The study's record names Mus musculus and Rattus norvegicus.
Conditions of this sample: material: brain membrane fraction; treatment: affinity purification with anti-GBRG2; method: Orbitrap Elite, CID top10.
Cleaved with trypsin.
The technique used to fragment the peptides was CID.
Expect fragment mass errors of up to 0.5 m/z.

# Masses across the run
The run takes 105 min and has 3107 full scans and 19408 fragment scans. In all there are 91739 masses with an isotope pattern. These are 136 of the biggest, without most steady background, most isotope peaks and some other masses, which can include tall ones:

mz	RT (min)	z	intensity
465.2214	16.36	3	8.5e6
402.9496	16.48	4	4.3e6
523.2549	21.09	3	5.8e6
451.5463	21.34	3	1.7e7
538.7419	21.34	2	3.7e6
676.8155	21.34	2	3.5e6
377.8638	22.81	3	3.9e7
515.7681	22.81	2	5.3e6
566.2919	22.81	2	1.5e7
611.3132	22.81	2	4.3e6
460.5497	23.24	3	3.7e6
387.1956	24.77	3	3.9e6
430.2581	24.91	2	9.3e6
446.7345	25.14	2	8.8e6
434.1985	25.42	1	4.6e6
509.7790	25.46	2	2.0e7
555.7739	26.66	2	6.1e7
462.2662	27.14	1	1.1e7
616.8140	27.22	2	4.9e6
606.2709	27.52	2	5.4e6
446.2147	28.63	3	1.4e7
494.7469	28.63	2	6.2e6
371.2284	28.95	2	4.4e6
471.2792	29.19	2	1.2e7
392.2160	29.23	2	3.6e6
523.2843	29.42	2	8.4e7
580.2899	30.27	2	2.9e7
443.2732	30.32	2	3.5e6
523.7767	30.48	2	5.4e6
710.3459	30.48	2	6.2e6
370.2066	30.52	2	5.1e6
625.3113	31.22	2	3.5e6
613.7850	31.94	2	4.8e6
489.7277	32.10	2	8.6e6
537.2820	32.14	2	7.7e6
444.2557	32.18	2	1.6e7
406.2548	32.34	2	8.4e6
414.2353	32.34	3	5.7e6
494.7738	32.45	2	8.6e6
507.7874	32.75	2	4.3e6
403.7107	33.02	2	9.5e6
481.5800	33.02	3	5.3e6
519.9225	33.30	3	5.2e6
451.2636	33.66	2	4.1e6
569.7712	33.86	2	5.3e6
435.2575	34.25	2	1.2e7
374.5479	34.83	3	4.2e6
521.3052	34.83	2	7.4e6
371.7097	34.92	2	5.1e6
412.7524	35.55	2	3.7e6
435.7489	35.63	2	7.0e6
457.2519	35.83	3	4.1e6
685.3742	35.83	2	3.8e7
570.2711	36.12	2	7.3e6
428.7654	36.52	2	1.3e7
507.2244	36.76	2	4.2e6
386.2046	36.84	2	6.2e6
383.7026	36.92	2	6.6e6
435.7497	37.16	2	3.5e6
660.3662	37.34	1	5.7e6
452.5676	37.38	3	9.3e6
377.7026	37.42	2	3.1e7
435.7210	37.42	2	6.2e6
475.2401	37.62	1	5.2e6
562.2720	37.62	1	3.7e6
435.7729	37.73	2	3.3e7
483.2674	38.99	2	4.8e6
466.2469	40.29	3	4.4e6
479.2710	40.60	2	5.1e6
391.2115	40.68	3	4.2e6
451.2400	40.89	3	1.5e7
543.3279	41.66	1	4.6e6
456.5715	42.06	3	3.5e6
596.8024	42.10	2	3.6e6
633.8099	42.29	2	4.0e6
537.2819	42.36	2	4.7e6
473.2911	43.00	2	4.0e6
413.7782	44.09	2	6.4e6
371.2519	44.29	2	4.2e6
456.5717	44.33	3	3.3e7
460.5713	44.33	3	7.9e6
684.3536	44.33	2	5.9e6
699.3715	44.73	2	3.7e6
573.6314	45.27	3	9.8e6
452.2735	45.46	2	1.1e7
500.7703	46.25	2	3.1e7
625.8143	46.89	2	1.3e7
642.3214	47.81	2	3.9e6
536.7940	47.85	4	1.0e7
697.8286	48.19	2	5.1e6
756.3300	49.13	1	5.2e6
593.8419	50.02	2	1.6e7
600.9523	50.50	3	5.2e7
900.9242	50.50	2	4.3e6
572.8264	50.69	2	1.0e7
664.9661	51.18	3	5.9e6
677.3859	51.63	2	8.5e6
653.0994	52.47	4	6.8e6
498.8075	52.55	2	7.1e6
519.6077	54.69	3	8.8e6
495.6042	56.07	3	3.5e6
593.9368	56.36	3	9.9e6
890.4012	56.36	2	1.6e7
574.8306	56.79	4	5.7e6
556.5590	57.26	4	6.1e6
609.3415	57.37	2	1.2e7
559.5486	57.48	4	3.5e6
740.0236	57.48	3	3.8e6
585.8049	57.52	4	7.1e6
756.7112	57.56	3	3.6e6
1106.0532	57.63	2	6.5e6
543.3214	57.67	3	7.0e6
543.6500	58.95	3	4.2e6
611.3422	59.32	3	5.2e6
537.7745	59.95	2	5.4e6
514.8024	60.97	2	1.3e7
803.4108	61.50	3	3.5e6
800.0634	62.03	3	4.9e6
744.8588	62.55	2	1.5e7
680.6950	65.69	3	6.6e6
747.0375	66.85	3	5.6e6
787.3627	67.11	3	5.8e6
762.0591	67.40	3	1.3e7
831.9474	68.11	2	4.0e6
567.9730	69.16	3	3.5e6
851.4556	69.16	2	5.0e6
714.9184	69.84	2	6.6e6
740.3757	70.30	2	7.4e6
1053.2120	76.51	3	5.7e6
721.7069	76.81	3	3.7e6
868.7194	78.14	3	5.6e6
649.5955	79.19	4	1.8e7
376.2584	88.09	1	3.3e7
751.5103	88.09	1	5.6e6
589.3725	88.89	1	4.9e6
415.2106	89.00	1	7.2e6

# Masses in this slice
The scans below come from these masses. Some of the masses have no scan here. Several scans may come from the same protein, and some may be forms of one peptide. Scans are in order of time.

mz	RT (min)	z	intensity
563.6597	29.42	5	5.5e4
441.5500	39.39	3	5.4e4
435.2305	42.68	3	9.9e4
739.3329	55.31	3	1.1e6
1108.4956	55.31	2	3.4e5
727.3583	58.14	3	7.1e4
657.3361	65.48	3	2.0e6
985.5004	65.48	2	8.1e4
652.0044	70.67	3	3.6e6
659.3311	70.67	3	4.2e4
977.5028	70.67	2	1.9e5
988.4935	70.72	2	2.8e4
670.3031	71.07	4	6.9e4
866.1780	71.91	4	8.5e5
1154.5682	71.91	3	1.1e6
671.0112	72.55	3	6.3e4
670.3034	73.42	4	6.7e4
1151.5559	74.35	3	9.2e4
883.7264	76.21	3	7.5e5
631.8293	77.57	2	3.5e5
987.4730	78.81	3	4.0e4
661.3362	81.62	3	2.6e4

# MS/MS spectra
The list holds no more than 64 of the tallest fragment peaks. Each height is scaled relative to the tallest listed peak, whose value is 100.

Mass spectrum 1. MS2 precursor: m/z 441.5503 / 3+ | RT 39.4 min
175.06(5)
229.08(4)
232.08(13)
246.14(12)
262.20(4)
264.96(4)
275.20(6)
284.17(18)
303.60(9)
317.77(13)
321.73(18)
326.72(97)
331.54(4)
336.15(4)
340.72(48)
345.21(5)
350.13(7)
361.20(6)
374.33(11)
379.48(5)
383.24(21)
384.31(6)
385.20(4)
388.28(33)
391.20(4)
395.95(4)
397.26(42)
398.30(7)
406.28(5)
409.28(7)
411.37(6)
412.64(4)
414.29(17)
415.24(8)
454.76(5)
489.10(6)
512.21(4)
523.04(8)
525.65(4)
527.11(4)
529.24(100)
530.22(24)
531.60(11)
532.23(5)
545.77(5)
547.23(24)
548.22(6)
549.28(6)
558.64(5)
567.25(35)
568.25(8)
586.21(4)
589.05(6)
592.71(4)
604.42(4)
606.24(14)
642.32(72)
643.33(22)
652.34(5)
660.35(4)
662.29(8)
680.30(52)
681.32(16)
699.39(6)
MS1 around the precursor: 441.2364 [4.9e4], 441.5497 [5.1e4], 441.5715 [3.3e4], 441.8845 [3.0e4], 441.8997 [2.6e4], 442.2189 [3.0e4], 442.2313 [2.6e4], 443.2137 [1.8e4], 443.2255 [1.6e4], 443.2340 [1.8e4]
Proposed peptide: no reliable match

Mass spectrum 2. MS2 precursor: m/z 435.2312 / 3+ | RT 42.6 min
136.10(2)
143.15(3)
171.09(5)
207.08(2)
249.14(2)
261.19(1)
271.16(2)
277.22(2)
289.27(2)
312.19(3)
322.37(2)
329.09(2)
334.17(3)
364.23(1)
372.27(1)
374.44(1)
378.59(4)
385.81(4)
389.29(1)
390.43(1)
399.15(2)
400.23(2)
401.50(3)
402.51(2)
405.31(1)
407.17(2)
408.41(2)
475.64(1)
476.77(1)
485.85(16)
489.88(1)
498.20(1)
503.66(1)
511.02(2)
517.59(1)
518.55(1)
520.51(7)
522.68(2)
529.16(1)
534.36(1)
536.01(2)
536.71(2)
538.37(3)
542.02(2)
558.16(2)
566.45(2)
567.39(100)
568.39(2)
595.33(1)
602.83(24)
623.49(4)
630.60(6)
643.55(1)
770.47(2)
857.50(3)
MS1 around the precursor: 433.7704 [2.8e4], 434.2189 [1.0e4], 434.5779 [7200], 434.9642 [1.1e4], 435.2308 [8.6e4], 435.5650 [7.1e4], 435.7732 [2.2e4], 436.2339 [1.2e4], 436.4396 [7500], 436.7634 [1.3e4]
Proposed peptide: unassigned

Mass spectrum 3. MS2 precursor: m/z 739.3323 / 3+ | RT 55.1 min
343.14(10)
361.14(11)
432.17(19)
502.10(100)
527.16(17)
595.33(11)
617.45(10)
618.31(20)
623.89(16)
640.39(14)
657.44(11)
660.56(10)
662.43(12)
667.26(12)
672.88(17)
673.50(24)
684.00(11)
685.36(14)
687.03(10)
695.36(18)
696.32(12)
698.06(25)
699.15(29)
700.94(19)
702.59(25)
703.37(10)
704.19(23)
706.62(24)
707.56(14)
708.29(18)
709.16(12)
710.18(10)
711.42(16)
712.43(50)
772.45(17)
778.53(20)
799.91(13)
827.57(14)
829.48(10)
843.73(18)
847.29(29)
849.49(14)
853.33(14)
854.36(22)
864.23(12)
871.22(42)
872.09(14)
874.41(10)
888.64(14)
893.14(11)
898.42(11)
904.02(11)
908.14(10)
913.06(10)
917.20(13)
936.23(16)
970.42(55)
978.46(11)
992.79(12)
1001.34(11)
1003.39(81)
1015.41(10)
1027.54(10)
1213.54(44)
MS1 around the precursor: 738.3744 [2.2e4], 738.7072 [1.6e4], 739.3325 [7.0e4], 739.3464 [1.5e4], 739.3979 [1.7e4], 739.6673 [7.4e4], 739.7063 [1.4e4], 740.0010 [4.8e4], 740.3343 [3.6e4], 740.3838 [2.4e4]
Proposed peptide: TPNGC[Carbamidomethyl]ELVVGGEPQC[Carbamidomethyl]WAEGR, secure
Source protein: Aspartate beta-hydroxylase domain-containing protein 2 (Asphd2, Q80VP9)
Annotated peaks:
- 361.14: y(3)
- 432.17: y(4)
- 618.31: y(5)
- 1003.39: y(8)
- 595.33: y(10)++
- 623.89: y(11)++
- 673.50: y(12)++
- 871.22: b(8)
- 970.42: b(9)
- 1027.54: b(10)
- 1213.54: b(12)
- 799.91: b(15)++
- 893.14: b(16)++
- 343.14: y(3)-H2O
- 853.33: b(8)-H2O
- 854.36: b(8)-NH3
- 502.10: y(8)++ or a(5)
- 872.09: b(8) M+1

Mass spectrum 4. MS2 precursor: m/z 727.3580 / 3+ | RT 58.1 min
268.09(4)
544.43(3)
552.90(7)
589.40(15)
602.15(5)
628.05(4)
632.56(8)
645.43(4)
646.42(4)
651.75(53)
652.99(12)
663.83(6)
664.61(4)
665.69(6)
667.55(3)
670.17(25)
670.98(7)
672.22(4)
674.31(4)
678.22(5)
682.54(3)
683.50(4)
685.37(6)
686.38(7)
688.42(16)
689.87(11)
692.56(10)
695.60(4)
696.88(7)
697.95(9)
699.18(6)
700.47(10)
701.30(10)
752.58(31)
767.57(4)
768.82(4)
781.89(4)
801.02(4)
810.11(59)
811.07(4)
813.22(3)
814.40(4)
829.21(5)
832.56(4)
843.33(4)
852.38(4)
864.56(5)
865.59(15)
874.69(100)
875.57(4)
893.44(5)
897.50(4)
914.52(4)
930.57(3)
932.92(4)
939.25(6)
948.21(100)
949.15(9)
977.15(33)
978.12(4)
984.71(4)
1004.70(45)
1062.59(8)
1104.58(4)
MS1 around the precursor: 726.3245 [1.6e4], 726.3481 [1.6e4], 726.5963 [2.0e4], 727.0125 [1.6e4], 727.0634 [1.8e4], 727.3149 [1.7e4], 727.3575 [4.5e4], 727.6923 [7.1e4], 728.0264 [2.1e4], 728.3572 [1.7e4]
Proposed peptide: ATLFEDGAATVGHYTAVQNSK, secure
Source protein: Cyclin-dependent kinase 5 activator 1 (Cdk5r1, P61809)
Annotated peaks:
- 1104.58: y(10)
- 552.90: y(10)++
- 688.42: y(13)++
- 752.58: y(15)++
- 810.11: y(16)++
- 874.69: y(17)++
- 948.21: y(18)++
- 1004.70: y(19)++
- 670.17: y(19)+++
- 893.44: y(8)-NH3
- 865.59: y(17)-H2O++
- 697.95: y(20)-H2O+++

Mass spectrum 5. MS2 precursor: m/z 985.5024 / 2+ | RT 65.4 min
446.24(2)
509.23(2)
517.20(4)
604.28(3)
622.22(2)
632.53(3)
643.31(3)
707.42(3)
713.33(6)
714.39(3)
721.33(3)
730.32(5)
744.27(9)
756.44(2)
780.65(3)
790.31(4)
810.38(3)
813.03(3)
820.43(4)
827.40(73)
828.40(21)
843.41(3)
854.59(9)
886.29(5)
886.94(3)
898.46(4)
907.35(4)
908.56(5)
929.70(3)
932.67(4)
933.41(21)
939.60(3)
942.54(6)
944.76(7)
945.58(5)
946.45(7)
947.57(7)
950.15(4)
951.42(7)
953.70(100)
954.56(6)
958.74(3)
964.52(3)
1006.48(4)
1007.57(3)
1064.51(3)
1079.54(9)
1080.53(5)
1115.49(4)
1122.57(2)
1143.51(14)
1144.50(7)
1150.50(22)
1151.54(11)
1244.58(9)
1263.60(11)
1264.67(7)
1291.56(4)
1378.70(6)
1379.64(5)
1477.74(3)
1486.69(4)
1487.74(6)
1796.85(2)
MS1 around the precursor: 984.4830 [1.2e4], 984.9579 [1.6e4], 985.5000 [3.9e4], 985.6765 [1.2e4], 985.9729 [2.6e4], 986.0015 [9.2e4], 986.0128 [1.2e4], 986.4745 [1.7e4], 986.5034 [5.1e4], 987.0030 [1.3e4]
Proposed peptide: VVFM[Oxidation]VDLWHPNVAAAER, secure
Source protein: Aspartate beta-hydroxylase domain-containing protein 2 (Asphd2, Q80VP9)
Annotated peaks:
- 446.24: y(4)
- 517.20: y(5)
- 730.32: y(7)
- 827.40: y(8)
- 964.52: y(9)
- 1150.50: y(10)
- 1263.60: y(11)
- 1378.70: y(12)
- 1477.74: y(13)
- 813.03: y(14)++
- 707.42: b(6)
- 820.43: b(7)
- 1006.48: b(8)
- 1143.51: b(9)
- 713.33: y(7)-NH3
- 810.38: y(8)-NH3
- 946.45: y(9)-H2O
- 1115.49: a(9)
- 714.39: y(7)-NH3 M+1
- 828.40: y(8) M+1
- 1007.57: b(8) M+1
- 1144.50: b(9) M+1
- 1151.54: y(10) M+1
- 1264.67: y(11) M+1
- 1379.64: y(12) M+1

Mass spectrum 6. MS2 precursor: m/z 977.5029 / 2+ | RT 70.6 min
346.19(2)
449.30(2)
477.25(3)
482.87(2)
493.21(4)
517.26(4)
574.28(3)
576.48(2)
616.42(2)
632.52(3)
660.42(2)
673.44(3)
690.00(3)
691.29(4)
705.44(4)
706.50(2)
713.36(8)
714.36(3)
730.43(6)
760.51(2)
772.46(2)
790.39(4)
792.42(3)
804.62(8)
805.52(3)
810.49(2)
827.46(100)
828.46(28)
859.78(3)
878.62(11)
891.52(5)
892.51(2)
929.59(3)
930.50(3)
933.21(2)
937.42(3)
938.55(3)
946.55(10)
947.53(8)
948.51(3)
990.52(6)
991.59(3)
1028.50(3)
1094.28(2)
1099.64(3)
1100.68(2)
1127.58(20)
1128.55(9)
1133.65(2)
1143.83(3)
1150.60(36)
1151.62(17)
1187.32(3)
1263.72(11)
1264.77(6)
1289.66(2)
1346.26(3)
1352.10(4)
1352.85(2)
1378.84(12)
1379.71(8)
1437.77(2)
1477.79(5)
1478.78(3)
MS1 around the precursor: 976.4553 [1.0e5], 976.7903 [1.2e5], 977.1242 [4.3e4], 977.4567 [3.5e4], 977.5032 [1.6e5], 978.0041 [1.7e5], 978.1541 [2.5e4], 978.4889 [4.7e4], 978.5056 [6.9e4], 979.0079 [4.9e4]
Relative to scan 5, the neutral mass is about 16.00 Da lighter. Recurring here: that scan's y(5), y(7), y(8), y(10), y(11), y(12) and y(13). Moved by the same mass: that scan's b(6) to 691.29, b(7) to 804.62, b(8) to 990.52, b(9) to 1127.58.
Proposed peptide: VVFMVDLWHPNVAAAER, secure
Source protein: Aspartate beta-hydroxylase domain-containing protein 2 (Asphd2, Q80VP9)
Annotated peaks:
- 517.26: y(5)
- 616.42: y(6)
- 730.43: y(7)
- 827.46: y(8)
- 1150.60: y(10)
- 1263.72: y(11)
- 632.52: y(11)++
- 1378.84: y(12)
- 690.00: y(12)++
- 1477.79: y(13)
- 878.62: y(15)++
- 346.19: b(3)
- 477.25: b(4)
- 691.29: b(6)
- 804.62: b(7)
- 990.52: b(8)
- 1127.58: b(9)
- 1437.77: b(12)
- 713.36: y(7)-NH3
- 810.49: y(8)-NH3
- 946.55: y(9)-H2O
- 673.44: b(6)-H2O
- 449.30: a(4)
- 1099.64: a(9)
- 714.36: y(7)-NH3 M+1
- 805.52: b(7) M+1
- 828.46: y(8) M+1
- 991.59: b(8) M+1
- 1128.55: b(9) M+1
- 1151.62: y(10) M+1
- 1264.77: y(11) M+1
- 1379.71: y(12) M+1
- 1478.78: y(13) M+1

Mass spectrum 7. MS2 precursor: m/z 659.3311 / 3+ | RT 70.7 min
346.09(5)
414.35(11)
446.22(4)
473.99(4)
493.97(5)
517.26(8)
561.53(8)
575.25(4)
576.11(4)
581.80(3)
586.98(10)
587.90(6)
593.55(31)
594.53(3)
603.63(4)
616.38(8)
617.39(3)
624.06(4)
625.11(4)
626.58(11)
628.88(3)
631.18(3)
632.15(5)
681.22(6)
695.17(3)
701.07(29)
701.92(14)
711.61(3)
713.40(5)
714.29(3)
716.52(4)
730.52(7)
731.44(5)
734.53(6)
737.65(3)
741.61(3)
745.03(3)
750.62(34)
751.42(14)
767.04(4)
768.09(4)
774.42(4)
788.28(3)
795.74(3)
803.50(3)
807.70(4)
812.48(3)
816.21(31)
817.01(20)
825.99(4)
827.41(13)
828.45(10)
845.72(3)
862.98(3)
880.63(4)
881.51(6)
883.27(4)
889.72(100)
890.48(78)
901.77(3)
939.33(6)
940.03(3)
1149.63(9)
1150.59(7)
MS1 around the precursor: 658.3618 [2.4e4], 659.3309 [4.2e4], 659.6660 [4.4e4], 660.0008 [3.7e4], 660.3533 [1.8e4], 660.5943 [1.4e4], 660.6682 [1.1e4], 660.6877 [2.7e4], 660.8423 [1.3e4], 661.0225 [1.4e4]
Relative to scan 6, this peptide measures about 21.98 Da heavier. The peaks in common include that scan's y(5), y(6) and y(8). Moved by the same mass, divided by the ion's charge: that scan's b(9) to 1149.63, y(12)++ to 701.07, y(15)++ to 889.72.
Proposed peptide: VVFMVDLWHPNVAAAER with a sodium ion in place of a proton (+21.982 Da) (unlocalised), probable
Source protein: Aspartate beta-hydroxylase domain-containing protein 2 (Asphd2, Q80VP9)
Annotated peaks:
- 446.22: y(4)
- 517.26: y(5)
- 616.38: y(6)
- 827.41: y(8)
- 414.35: y(8)++
- 701.07: y(12)++
- 750.62: y(13)++
- 816.21: y(14)++
- 889.72: y(15)++
- 593.55: y(15)+++
- 626.58: y(16)+++
- 1149.63: b(9)
- 575.25: b(9)++
- 617.39: y(6) M+1

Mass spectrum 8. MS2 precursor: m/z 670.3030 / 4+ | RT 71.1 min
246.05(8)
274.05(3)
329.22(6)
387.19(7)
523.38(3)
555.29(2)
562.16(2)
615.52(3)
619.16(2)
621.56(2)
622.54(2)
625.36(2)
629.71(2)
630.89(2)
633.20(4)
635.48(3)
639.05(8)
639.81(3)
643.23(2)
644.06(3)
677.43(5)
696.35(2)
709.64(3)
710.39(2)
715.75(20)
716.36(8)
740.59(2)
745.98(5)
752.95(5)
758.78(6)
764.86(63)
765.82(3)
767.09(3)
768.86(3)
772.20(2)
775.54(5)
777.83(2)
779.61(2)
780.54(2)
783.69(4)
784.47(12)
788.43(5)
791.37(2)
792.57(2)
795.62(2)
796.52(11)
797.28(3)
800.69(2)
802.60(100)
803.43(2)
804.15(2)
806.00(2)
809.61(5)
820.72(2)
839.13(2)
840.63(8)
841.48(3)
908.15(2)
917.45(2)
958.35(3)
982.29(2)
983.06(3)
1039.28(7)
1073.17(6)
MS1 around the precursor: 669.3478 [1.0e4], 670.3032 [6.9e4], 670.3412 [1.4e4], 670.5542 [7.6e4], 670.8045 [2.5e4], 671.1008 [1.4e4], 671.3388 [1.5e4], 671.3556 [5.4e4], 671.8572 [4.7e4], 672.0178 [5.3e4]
Proposed peptide: C[Carbamidomethyl]LLFDDSFLHTAFH[Carbamidomethyl]EGSAEDGPR, uncertain
Source protein: Aspartate beta-hydroxylase domain-containing protein 2 (Asphd2, Q80VP9), if the peptide is right
Annotated peaks:
- 329.22: y(3)
- 788.43: y(8)
- 917.45: y(9)
- 1073.17: y(19)++
- 764.86: y(20)+++
- 802.60: y(21)+++
- 274.05: b(2)
- 387.19: b(3)
- 796.52: y(21)-H2O+++
- 246.05: a(2)
- 715.75: y(13)++ or y(19)+++
- 784.47: y(14)++ or b(13)++

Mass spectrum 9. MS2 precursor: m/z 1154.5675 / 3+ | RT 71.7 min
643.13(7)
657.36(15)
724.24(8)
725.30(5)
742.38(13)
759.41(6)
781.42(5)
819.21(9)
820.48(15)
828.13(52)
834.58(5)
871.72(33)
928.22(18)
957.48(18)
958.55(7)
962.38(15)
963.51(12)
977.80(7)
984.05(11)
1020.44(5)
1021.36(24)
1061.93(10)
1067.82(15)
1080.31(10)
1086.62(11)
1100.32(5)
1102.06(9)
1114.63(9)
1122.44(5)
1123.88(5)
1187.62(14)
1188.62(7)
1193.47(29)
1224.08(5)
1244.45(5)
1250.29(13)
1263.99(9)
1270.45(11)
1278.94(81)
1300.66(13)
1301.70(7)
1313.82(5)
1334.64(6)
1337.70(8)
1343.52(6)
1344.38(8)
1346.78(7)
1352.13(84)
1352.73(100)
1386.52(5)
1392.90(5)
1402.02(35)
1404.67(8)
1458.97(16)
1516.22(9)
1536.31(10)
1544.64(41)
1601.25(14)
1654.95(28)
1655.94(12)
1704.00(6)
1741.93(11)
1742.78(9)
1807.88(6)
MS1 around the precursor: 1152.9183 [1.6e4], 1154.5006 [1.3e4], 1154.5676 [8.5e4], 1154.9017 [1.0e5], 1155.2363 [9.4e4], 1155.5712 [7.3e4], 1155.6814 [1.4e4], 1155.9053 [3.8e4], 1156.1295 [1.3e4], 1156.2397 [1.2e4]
Proposed peptide: TC[Carbamidomethyl]IGNNVFGNAC[Carbamidomethyl]ISVLSPGTVITEHYGPTNIR, secure
Source protein: Aspartate beta-hydroxylase domain-containing protein 2 (Asphd2, Q80VP9)
Annotated peaks:
- 657.36: y(6)
- 820.48: y(7)
- 957.48: y(8)
- 1086.62: y(9)
- 1187.62: y(10)
- 1300.66: y(11)
- 1654.95: y(15)
- 828.13: y(15)++
- 1741.93: y(16)
- 871.72: y(16)++
- 928.22: y(17)++
- 977.80: y(18)++
- 1021.36: y(19)++
- 1193.47: y(22)++
- 1250.29: y(23)++
- 1278.94: y(24)++
- 1352.13: y(25)++
- 1402.02: y(26)++
- 1458.97: y(27)++
- 1516.22: y(28)++
- 1544.64: y(29)++
- 1601.25: y(30)++
- 1067.82: y(30)+++
- 759.41: b(7)
- 1807.88: b(17)
- 1392.90: y(26)-H2O++
- 742.38: b(7)-NH3
- 1404.67: b(13)-NH3
- 958.55: y(8) M+1
- 1301.70: y(11) M+1
- 1655.94: y(15) M+1
- 1742.78: y(16) M+1

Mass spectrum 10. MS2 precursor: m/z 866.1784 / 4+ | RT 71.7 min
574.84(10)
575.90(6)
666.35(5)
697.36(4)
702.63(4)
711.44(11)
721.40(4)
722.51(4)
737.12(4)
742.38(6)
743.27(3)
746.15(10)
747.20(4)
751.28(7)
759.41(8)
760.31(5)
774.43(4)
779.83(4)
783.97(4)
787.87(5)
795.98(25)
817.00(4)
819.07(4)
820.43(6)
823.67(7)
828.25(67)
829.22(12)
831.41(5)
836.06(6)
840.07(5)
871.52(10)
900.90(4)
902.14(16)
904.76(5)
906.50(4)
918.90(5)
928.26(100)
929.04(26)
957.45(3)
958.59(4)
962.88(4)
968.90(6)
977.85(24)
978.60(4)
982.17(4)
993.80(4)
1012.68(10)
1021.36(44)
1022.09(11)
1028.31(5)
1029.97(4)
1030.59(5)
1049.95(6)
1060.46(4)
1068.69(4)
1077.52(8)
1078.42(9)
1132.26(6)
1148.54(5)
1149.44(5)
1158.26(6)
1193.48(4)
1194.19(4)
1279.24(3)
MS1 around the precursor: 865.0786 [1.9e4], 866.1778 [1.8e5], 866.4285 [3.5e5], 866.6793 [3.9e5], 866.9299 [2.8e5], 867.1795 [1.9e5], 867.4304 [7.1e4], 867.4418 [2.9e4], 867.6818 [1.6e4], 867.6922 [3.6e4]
Same neutral mass as scan 9, in a different charge state and at about the same time. The peaks in common include scan 9's b(7), y(7), y(8), y(16)++, y(17)++, y(18)++ and y(19)++.
Proposed peptide: TC[Carbamidomethyl]IGNNVFGNAC[Carbamidomethyl]ISVLSPGTVITEHYGPTNIR, probable
Source protein: Aspartate beta-hydroxylase domain-containing protein 2 (Asphd2, Q80VP9)
Annotated peaks:
- 820.43: y(7)
- 957.45: y(8)
- 871.52: y(16)++
- 928.26: y(17)++
- 977.85: y(18)++
- 1021.36: y(19)++
- 795.98: y(22)+++
- 902.14: y(25)+++
- 759.41: b(7)
- 906.50: b(8)
- 1077.52: b(10)
- 1148.54: b(11)
- 574.84: b(11)++
- 711.44: b(13)++
- 760.31: b(7) M+1

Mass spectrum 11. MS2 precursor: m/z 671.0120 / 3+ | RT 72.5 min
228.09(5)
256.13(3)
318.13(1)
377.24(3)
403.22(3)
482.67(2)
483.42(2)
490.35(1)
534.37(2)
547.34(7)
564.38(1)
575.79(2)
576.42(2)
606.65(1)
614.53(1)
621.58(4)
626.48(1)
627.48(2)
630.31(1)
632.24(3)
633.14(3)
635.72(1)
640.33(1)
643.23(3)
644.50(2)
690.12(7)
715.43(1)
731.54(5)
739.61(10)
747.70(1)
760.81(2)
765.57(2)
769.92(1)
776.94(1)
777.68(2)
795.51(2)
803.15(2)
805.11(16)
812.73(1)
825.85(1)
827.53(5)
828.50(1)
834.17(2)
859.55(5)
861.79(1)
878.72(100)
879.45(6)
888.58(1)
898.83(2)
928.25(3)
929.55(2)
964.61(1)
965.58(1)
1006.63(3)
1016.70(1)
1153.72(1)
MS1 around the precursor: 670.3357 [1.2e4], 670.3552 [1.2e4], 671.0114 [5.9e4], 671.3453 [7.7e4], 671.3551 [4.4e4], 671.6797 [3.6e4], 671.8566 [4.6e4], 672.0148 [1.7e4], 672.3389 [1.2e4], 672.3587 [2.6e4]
Compared with scan 6, this peptide measures about 57.02 Da heavier. Recurring here: that scan's y(8) and y(15)++. Moved by the same mass: scan 6's b(3) to 403.22.
Proposed peptide: [Carbamidomethyl]-VVFMVDLWHPNVAAAER, favoured
Source protein: Aspartate beta-hydroxylase domain-containing protein 2 (Asphd2, Q80VP9), if the peptide is right
Annotated peaks:
- 827.53: y(8)
- 482.67: y(9)++
- 739.61: y(13)++
- 805.11: y(14)++
- 878.72: y(15)++
- 928.25: y(16)++
- 256.13: b(2)
- 403.22: b(3)
- 228.09: a(2)
- 828.50: y(8) M+1

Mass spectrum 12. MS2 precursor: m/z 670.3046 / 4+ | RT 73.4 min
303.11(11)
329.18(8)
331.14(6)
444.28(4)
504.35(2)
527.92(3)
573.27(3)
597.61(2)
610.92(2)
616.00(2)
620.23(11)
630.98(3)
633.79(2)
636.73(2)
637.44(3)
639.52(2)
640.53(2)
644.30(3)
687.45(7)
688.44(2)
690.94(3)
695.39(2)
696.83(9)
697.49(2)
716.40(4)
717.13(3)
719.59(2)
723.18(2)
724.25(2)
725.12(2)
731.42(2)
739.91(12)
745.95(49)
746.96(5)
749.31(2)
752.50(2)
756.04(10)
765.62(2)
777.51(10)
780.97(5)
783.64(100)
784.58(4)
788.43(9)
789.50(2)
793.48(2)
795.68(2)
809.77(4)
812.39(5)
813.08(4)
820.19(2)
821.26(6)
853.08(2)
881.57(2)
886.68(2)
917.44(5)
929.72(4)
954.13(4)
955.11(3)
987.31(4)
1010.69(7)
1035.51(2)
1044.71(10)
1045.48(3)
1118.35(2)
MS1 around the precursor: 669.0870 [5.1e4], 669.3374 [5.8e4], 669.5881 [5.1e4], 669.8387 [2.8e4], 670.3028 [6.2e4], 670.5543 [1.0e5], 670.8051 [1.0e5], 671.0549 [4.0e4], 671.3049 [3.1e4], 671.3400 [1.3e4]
Proposed peptide: [Carbamidomethyl]-C[Carbamidomethyl]LLFDDSFLHTAFHEGSAEDGPR, favoured
Source protein: Aspartate beta-hydroxylase domain-containing protein 2 (Asphd2, Q80VP9), if the peptide is right
Annotated peaks:
- 329.18: y(3)
- 644.30: y(6)
- 788.43: y(8)
- 917.44: y(9)
- 636.73: y(12)++
- 687.45: y(13)++
- 756.04: y(14)++
- 812.39: y(15)++
- 620.23: y(17)+++
- 783.64: y(21)+++
- 331.14: b(2)
- 821.26: b(6)
- 881.57: b(14)++
- 777.51: y(21)-H2O+++
- 303.11: a(2)
- 696.83: y(19)+++ or b(18)-H2O+++
- 745.95: y(20)+++ or b(19)+++
- 1044.71: y(19)++ or b(18)-H2O++
- 789.50: y(8) M+1

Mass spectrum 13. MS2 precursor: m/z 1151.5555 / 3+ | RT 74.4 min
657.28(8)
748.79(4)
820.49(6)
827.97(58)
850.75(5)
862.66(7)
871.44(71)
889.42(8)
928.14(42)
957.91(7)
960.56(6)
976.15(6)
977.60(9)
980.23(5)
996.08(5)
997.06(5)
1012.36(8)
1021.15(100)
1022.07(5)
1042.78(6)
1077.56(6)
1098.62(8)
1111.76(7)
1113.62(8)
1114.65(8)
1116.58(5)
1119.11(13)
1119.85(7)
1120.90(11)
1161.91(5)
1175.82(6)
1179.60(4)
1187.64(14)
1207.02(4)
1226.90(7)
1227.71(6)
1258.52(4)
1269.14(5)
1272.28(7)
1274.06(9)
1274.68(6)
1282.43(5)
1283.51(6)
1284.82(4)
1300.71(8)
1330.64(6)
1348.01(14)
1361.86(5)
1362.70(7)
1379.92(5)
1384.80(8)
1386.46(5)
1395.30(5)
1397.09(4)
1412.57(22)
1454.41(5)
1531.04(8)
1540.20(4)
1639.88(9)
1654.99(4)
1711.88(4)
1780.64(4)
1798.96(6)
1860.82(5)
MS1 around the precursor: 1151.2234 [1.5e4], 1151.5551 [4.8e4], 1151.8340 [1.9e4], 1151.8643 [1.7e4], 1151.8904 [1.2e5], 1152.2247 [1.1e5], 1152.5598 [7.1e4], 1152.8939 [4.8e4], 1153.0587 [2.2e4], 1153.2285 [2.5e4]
Compared with scan 9, this peptide measures about 9.04 Da lighter. Shared peaks include that scan's y(10), y(11), y(15), y(15)++, y(16)++, y(17)++, y(18)++ and y(19)++. Moved by the same mass, divided by the ion's charge: scan 9's b(17) to 1798.96, y(24)++ to 1274.06, y(25)++ to 1348.01, y(27)++ to 1454.41.
Proposed peptide: TC[Carbamidomethyl]IGNNVFGNAC[Trioxidation]ISVLSPGTVITEHYGPTNIR, favoured
Source protein: Aspartate beta-hydroxylase domain-containing protein 2 (Asphd2, Q80VP9), if the peptide is right
Annotated peaks:
- 657.28: y(6)
- 820.49: y(7)
- 1187.64: y(10)
- 1300.71: y(11)
- 1654.99: y(15)
- 827.97: y(15)++
- 871.44: y(16)++
- 928.14: y(17)++
- 977.60: y(18)++
- 1021.15: y(19)++
- 1274.06: y(24)++
- 1348.01: y(25)++
- 1454.41: y(27)++
- 1412.57: b(13)
- 1711.88: b(16)
- 1798.96: b(17)
- 1639.88: b(31)++
- 889.42: b(8)-NH3

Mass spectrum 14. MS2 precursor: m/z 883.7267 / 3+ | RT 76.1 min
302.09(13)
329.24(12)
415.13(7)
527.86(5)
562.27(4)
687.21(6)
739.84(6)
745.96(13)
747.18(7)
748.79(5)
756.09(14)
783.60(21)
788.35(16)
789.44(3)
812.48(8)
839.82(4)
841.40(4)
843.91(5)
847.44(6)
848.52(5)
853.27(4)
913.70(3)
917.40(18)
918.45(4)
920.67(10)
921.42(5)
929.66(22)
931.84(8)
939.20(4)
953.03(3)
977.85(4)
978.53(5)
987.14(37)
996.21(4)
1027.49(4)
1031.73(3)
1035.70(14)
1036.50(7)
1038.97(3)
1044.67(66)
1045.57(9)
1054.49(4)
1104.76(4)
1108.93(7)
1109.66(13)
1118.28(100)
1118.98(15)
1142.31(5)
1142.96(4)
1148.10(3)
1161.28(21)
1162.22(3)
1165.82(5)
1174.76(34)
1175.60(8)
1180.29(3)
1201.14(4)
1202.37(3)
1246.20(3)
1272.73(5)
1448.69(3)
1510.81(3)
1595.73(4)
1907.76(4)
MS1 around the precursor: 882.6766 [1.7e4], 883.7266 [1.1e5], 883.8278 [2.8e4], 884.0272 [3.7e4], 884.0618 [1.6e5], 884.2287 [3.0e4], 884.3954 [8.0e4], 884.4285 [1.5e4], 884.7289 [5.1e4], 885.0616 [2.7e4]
Proposed peptide: [Formyl]-C[Carbamidomethyl]LLFDDSFLHTAFHEGSAEDGPR, probable
Source protein: Aspartate beta-hydroxylase domain-containing protein 2 (Asphd2, Q80VP9)
Annotated peaks:
- 329.24: y(3)
- 788.35: y(8)
- 917.40: y(9)
- 1054.49: y(10)
- 527.86: y(10)++
- 687.21: y(13)++
- 1510.81: y(14)
- 756.09: y(14)++
- 812.48: y(15)++
- 929.66: y(17)++
- 987.14: y(18)++
- 1044.67: y(19)++
- 1118.28: y(20)++
- 745.96: y(20)+++
- 1174.76: y(21)++
- 783.60: y(21)+++
- 302.09: b(2)
- 415.13: b(3)
- 562.27: b(4)
- 1448.69: b(12)
- 1595.73: b(13)
- 1038.97: b(18)++
- 1161.28: b(20)++
- 920.67: y(17)-H2O++
- 1035.70: y(19)-H2O++
- 1108.93: y(20)-H2O++
- 918.45: y(9) M+1

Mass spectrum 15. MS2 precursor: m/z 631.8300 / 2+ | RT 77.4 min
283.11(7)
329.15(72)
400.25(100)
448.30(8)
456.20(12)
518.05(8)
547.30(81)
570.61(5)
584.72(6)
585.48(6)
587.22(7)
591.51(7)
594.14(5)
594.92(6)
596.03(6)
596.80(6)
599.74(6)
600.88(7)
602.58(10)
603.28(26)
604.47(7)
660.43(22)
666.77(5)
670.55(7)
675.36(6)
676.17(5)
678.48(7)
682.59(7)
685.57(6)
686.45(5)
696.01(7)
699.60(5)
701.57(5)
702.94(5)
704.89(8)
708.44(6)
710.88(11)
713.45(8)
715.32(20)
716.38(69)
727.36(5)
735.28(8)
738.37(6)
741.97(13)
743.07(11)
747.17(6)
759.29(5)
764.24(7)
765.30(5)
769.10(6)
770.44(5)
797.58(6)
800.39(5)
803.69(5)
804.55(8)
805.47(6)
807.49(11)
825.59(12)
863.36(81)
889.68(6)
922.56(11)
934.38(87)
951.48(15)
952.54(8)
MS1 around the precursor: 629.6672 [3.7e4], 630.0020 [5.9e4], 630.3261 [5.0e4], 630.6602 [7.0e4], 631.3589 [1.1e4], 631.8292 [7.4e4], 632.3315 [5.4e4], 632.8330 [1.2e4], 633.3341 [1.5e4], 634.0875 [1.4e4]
Proposed peptide: [Formyl]-QALDFIFAPGR, probable
Source protein: Aspartate beta-hydroxylase domain-containing protein 2 (Asphd2, Q80VP9)
Annotated peaks:
- 329.15: y(3)
- 400.25: y(4)
- 547.30: y(5)
- 660.43: y(6)
- 807.49: y(7)
- 922.56: y(8)
- 456.20: b(4)
- 603.28: b(5)
- 716.38: b(6)
- 863.36: b(7)
- 934.38: b(8)
- 604.47: b(5) M+1

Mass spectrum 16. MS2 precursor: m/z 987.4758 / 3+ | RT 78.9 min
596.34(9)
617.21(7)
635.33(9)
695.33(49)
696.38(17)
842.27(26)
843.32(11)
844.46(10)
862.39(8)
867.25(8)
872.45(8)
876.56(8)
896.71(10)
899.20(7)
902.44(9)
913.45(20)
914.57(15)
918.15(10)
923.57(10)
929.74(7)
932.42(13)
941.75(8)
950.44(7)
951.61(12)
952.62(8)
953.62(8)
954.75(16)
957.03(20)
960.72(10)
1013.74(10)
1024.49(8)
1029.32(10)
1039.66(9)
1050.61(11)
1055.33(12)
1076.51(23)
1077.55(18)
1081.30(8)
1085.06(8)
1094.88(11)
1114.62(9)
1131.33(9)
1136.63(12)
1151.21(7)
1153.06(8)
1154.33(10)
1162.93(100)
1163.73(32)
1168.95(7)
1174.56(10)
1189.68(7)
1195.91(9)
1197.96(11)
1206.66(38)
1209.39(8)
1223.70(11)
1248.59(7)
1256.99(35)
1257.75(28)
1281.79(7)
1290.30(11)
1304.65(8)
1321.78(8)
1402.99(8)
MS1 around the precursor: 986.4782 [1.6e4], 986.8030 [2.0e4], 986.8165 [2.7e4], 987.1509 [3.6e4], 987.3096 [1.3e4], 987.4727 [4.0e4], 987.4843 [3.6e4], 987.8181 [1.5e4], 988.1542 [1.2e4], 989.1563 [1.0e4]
Proposed peptide: GPYETSPGLLDYLTM[Oxidation]DIYAFPAGHASR as its M+2 isotope, favoured; alternatively GPYETSP[Oxidation]GLLDYLTMDIYAFPAGHASR as its M+2 isotope, outside chance
The fragments leave the site open.
Source protein: Inactive phospholipid phosphatase 7 (Plpp7, Q91WB2)
Annotated peaks (best match):
- 695.33: y(7)
- 842.27: y(8)
- 913.45: y(9)
- 1076.51: y(10)
- 1189.68: y(11)
- 1304.65: y(12)
- 1029.32: y(18)++
- 1162.93: y(21)++
- 1256.99: y(23)++
- 1402.99: y(25)++
- 635.33: b(6)
- 902.44: b(9)
- 617.21: b(6)-H2O
- 876.56: b(16)-H2O++
- 696.38: y(7) M+1
- 843.32: y(8) M+1
- 914.57: y(9) M+1
- 1077.55: y(10) M+1

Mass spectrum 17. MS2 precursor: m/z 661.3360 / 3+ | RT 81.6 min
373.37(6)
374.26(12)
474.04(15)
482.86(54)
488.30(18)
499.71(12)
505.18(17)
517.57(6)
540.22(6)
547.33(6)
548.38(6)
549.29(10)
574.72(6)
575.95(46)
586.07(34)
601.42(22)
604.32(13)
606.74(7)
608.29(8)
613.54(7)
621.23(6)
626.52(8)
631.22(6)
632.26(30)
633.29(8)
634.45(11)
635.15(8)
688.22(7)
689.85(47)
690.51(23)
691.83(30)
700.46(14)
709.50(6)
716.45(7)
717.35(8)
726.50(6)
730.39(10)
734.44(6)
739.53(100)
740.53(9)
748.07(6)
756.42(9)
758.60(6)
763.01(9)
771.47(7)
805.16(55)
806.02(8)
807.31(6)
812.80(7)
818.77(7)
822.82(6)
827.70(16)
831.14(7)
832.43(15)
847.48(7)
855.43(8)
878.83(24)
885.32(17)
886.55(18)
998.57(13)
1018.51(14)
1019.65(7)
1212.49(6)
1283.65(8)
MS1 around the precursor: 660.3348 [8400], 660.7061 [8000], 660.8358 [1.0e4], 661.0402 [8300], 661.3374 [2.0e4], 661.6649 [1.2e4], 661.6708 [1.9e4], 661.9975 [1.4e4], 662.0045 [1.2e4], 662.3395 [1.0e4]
Relative to scan 6, this peptide measures about 27.99 Da heavier. The peaks in common include scan 6's y(7), y(11)++, y(12)++ and y(15)++. Shifted by that mass: that scan's b(3) to 374.26, b(4) to 505.18, b(7) to 832.43, b(8) to 1018.51.
Proposed peptide: [Formyl]-VVFMVDLWHPNVAAAER, probable
Source protein: Aspartate beta-hydroxylase domain-containing protein 2 (Asphd2, Q80VP9)
Annotated peaks:
- 730.39: y(7)
- 482.86: y(9)++
- 575.95: y(10)++
- 632.26: y(11)++
- 689.85: y(12)++
- 739.53: y(13)++
- 805.16: y(14)++
- 878.83: y(15)++
- 586.07: y(15)+++
- 374.26: b(3)
- 505.18: b(4)
- 604.32: b(5)
- 832.43: b(7)
- 1018.51: b(8)
- 1019.65: b(8) M+1

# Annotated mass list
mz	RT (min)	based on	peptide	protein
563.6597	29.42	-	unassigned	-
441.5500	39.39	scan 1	unassigned	-
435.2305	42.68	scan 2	unassigned	-
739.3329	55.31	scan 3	TPNGC[Carbamidomethyl]ELVVGGEPQC[Carbamidomethyl]WAEGR	Asphd2
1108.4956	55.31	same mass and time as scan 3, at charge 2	TPNGC[Carbamidomethyl]ELVVGGEPQC[Carbamidomethyl]WAEGR	Asphd2
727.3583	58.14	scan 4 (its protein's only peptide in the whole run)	ATLFEDGAATVGHYTAVQNSK	Cdk5r1 (rests on one peptide)
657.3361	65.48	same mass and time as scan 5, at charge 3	VVFM[Oxidation]VDLWHPNVAAAER	Asphd2
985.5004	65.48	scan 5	VVFM[Oxidation]VDLWHPNVAAAER	Asphd2
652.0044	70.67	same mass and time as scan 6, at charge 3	VVFMVDLWHPNVAAAER	Asphd2
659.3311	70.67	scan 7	VVFMVDLWHPNVAAAER with a sodium ion in place of a proton (+21.982 Da) (unlocalised)	Asphd2
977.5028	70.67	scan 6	VVFMVDLWHPNVAAAER	Asphd2
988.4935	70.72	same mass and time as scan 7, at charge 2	VVFMVDLWHPNVAAAER, carrying a sodium ion in place of a proton (+21.982 Da) at an undetermined site	Asphd2
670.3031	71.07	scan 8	C[Carbamidomethyl]LLFDDSFLHTAFH[Carbamidomethyl]EGSAEDGPR (uncertain)	Asphd2, if the peptide is right
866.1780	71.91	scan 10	TC[Carbamidomethyl]IGNNVFGNAC[Carbamidomethyl]ISVLSPGTVITEHYGPTNIR	Asphd2
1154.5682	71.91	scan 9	TC[Carbamidomethyl]IGNNVFGNAC[Carbamidomethyl]ISVLSPGTVITEHYGPTNIR	Asphd2
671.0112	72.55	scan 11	[Carbamidomethyl]-VVFMVDLWHPNVAAAER (uncertain)	Asphd2, if the peptide is right
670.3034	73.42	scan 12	[Carbamidomethyl]-C[Carbamidomethyl]LLFDDSFLHTAFHEGSAEDGPR (uncertain)	Asphd2, if the peptide is right
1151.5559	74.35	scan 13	TC[Carbamidomethyl]IGNNVFGNAC[Trioxidation]ISVLSPGTVITEHYGPTNIR (uncertain)	Asphd2, if the peptide is right
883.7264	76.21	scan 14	[Formyl]-C[Carbamidomethyl]LLFDDSFLHTAFHEGSAEDGPR	Asphd2
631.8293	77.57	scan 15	[Formyl]-QALDFIFAPGR	Asphd2
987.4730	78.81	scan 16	GPYETSPGLLDYLTM[Oxidation]DIYAFPAGHASR as its M+2 isotope (site uncertain)	Plpp7
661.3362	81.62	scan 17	[Formyl]-VVFMVDLWHPNVAAAER	Asphd2

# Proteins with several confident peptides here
- Scans 3, 5, 6, 7, 9, 10, 14, 15 and 17: 5 peptides of Aspartate beta-hydroxylase domain-containing protein 2 (Asphd2, Q80VP9). These scans cover residues 233-264 and 273-343 of its 343 residues. Scans 8, 11, 12 and 13 may belong here too.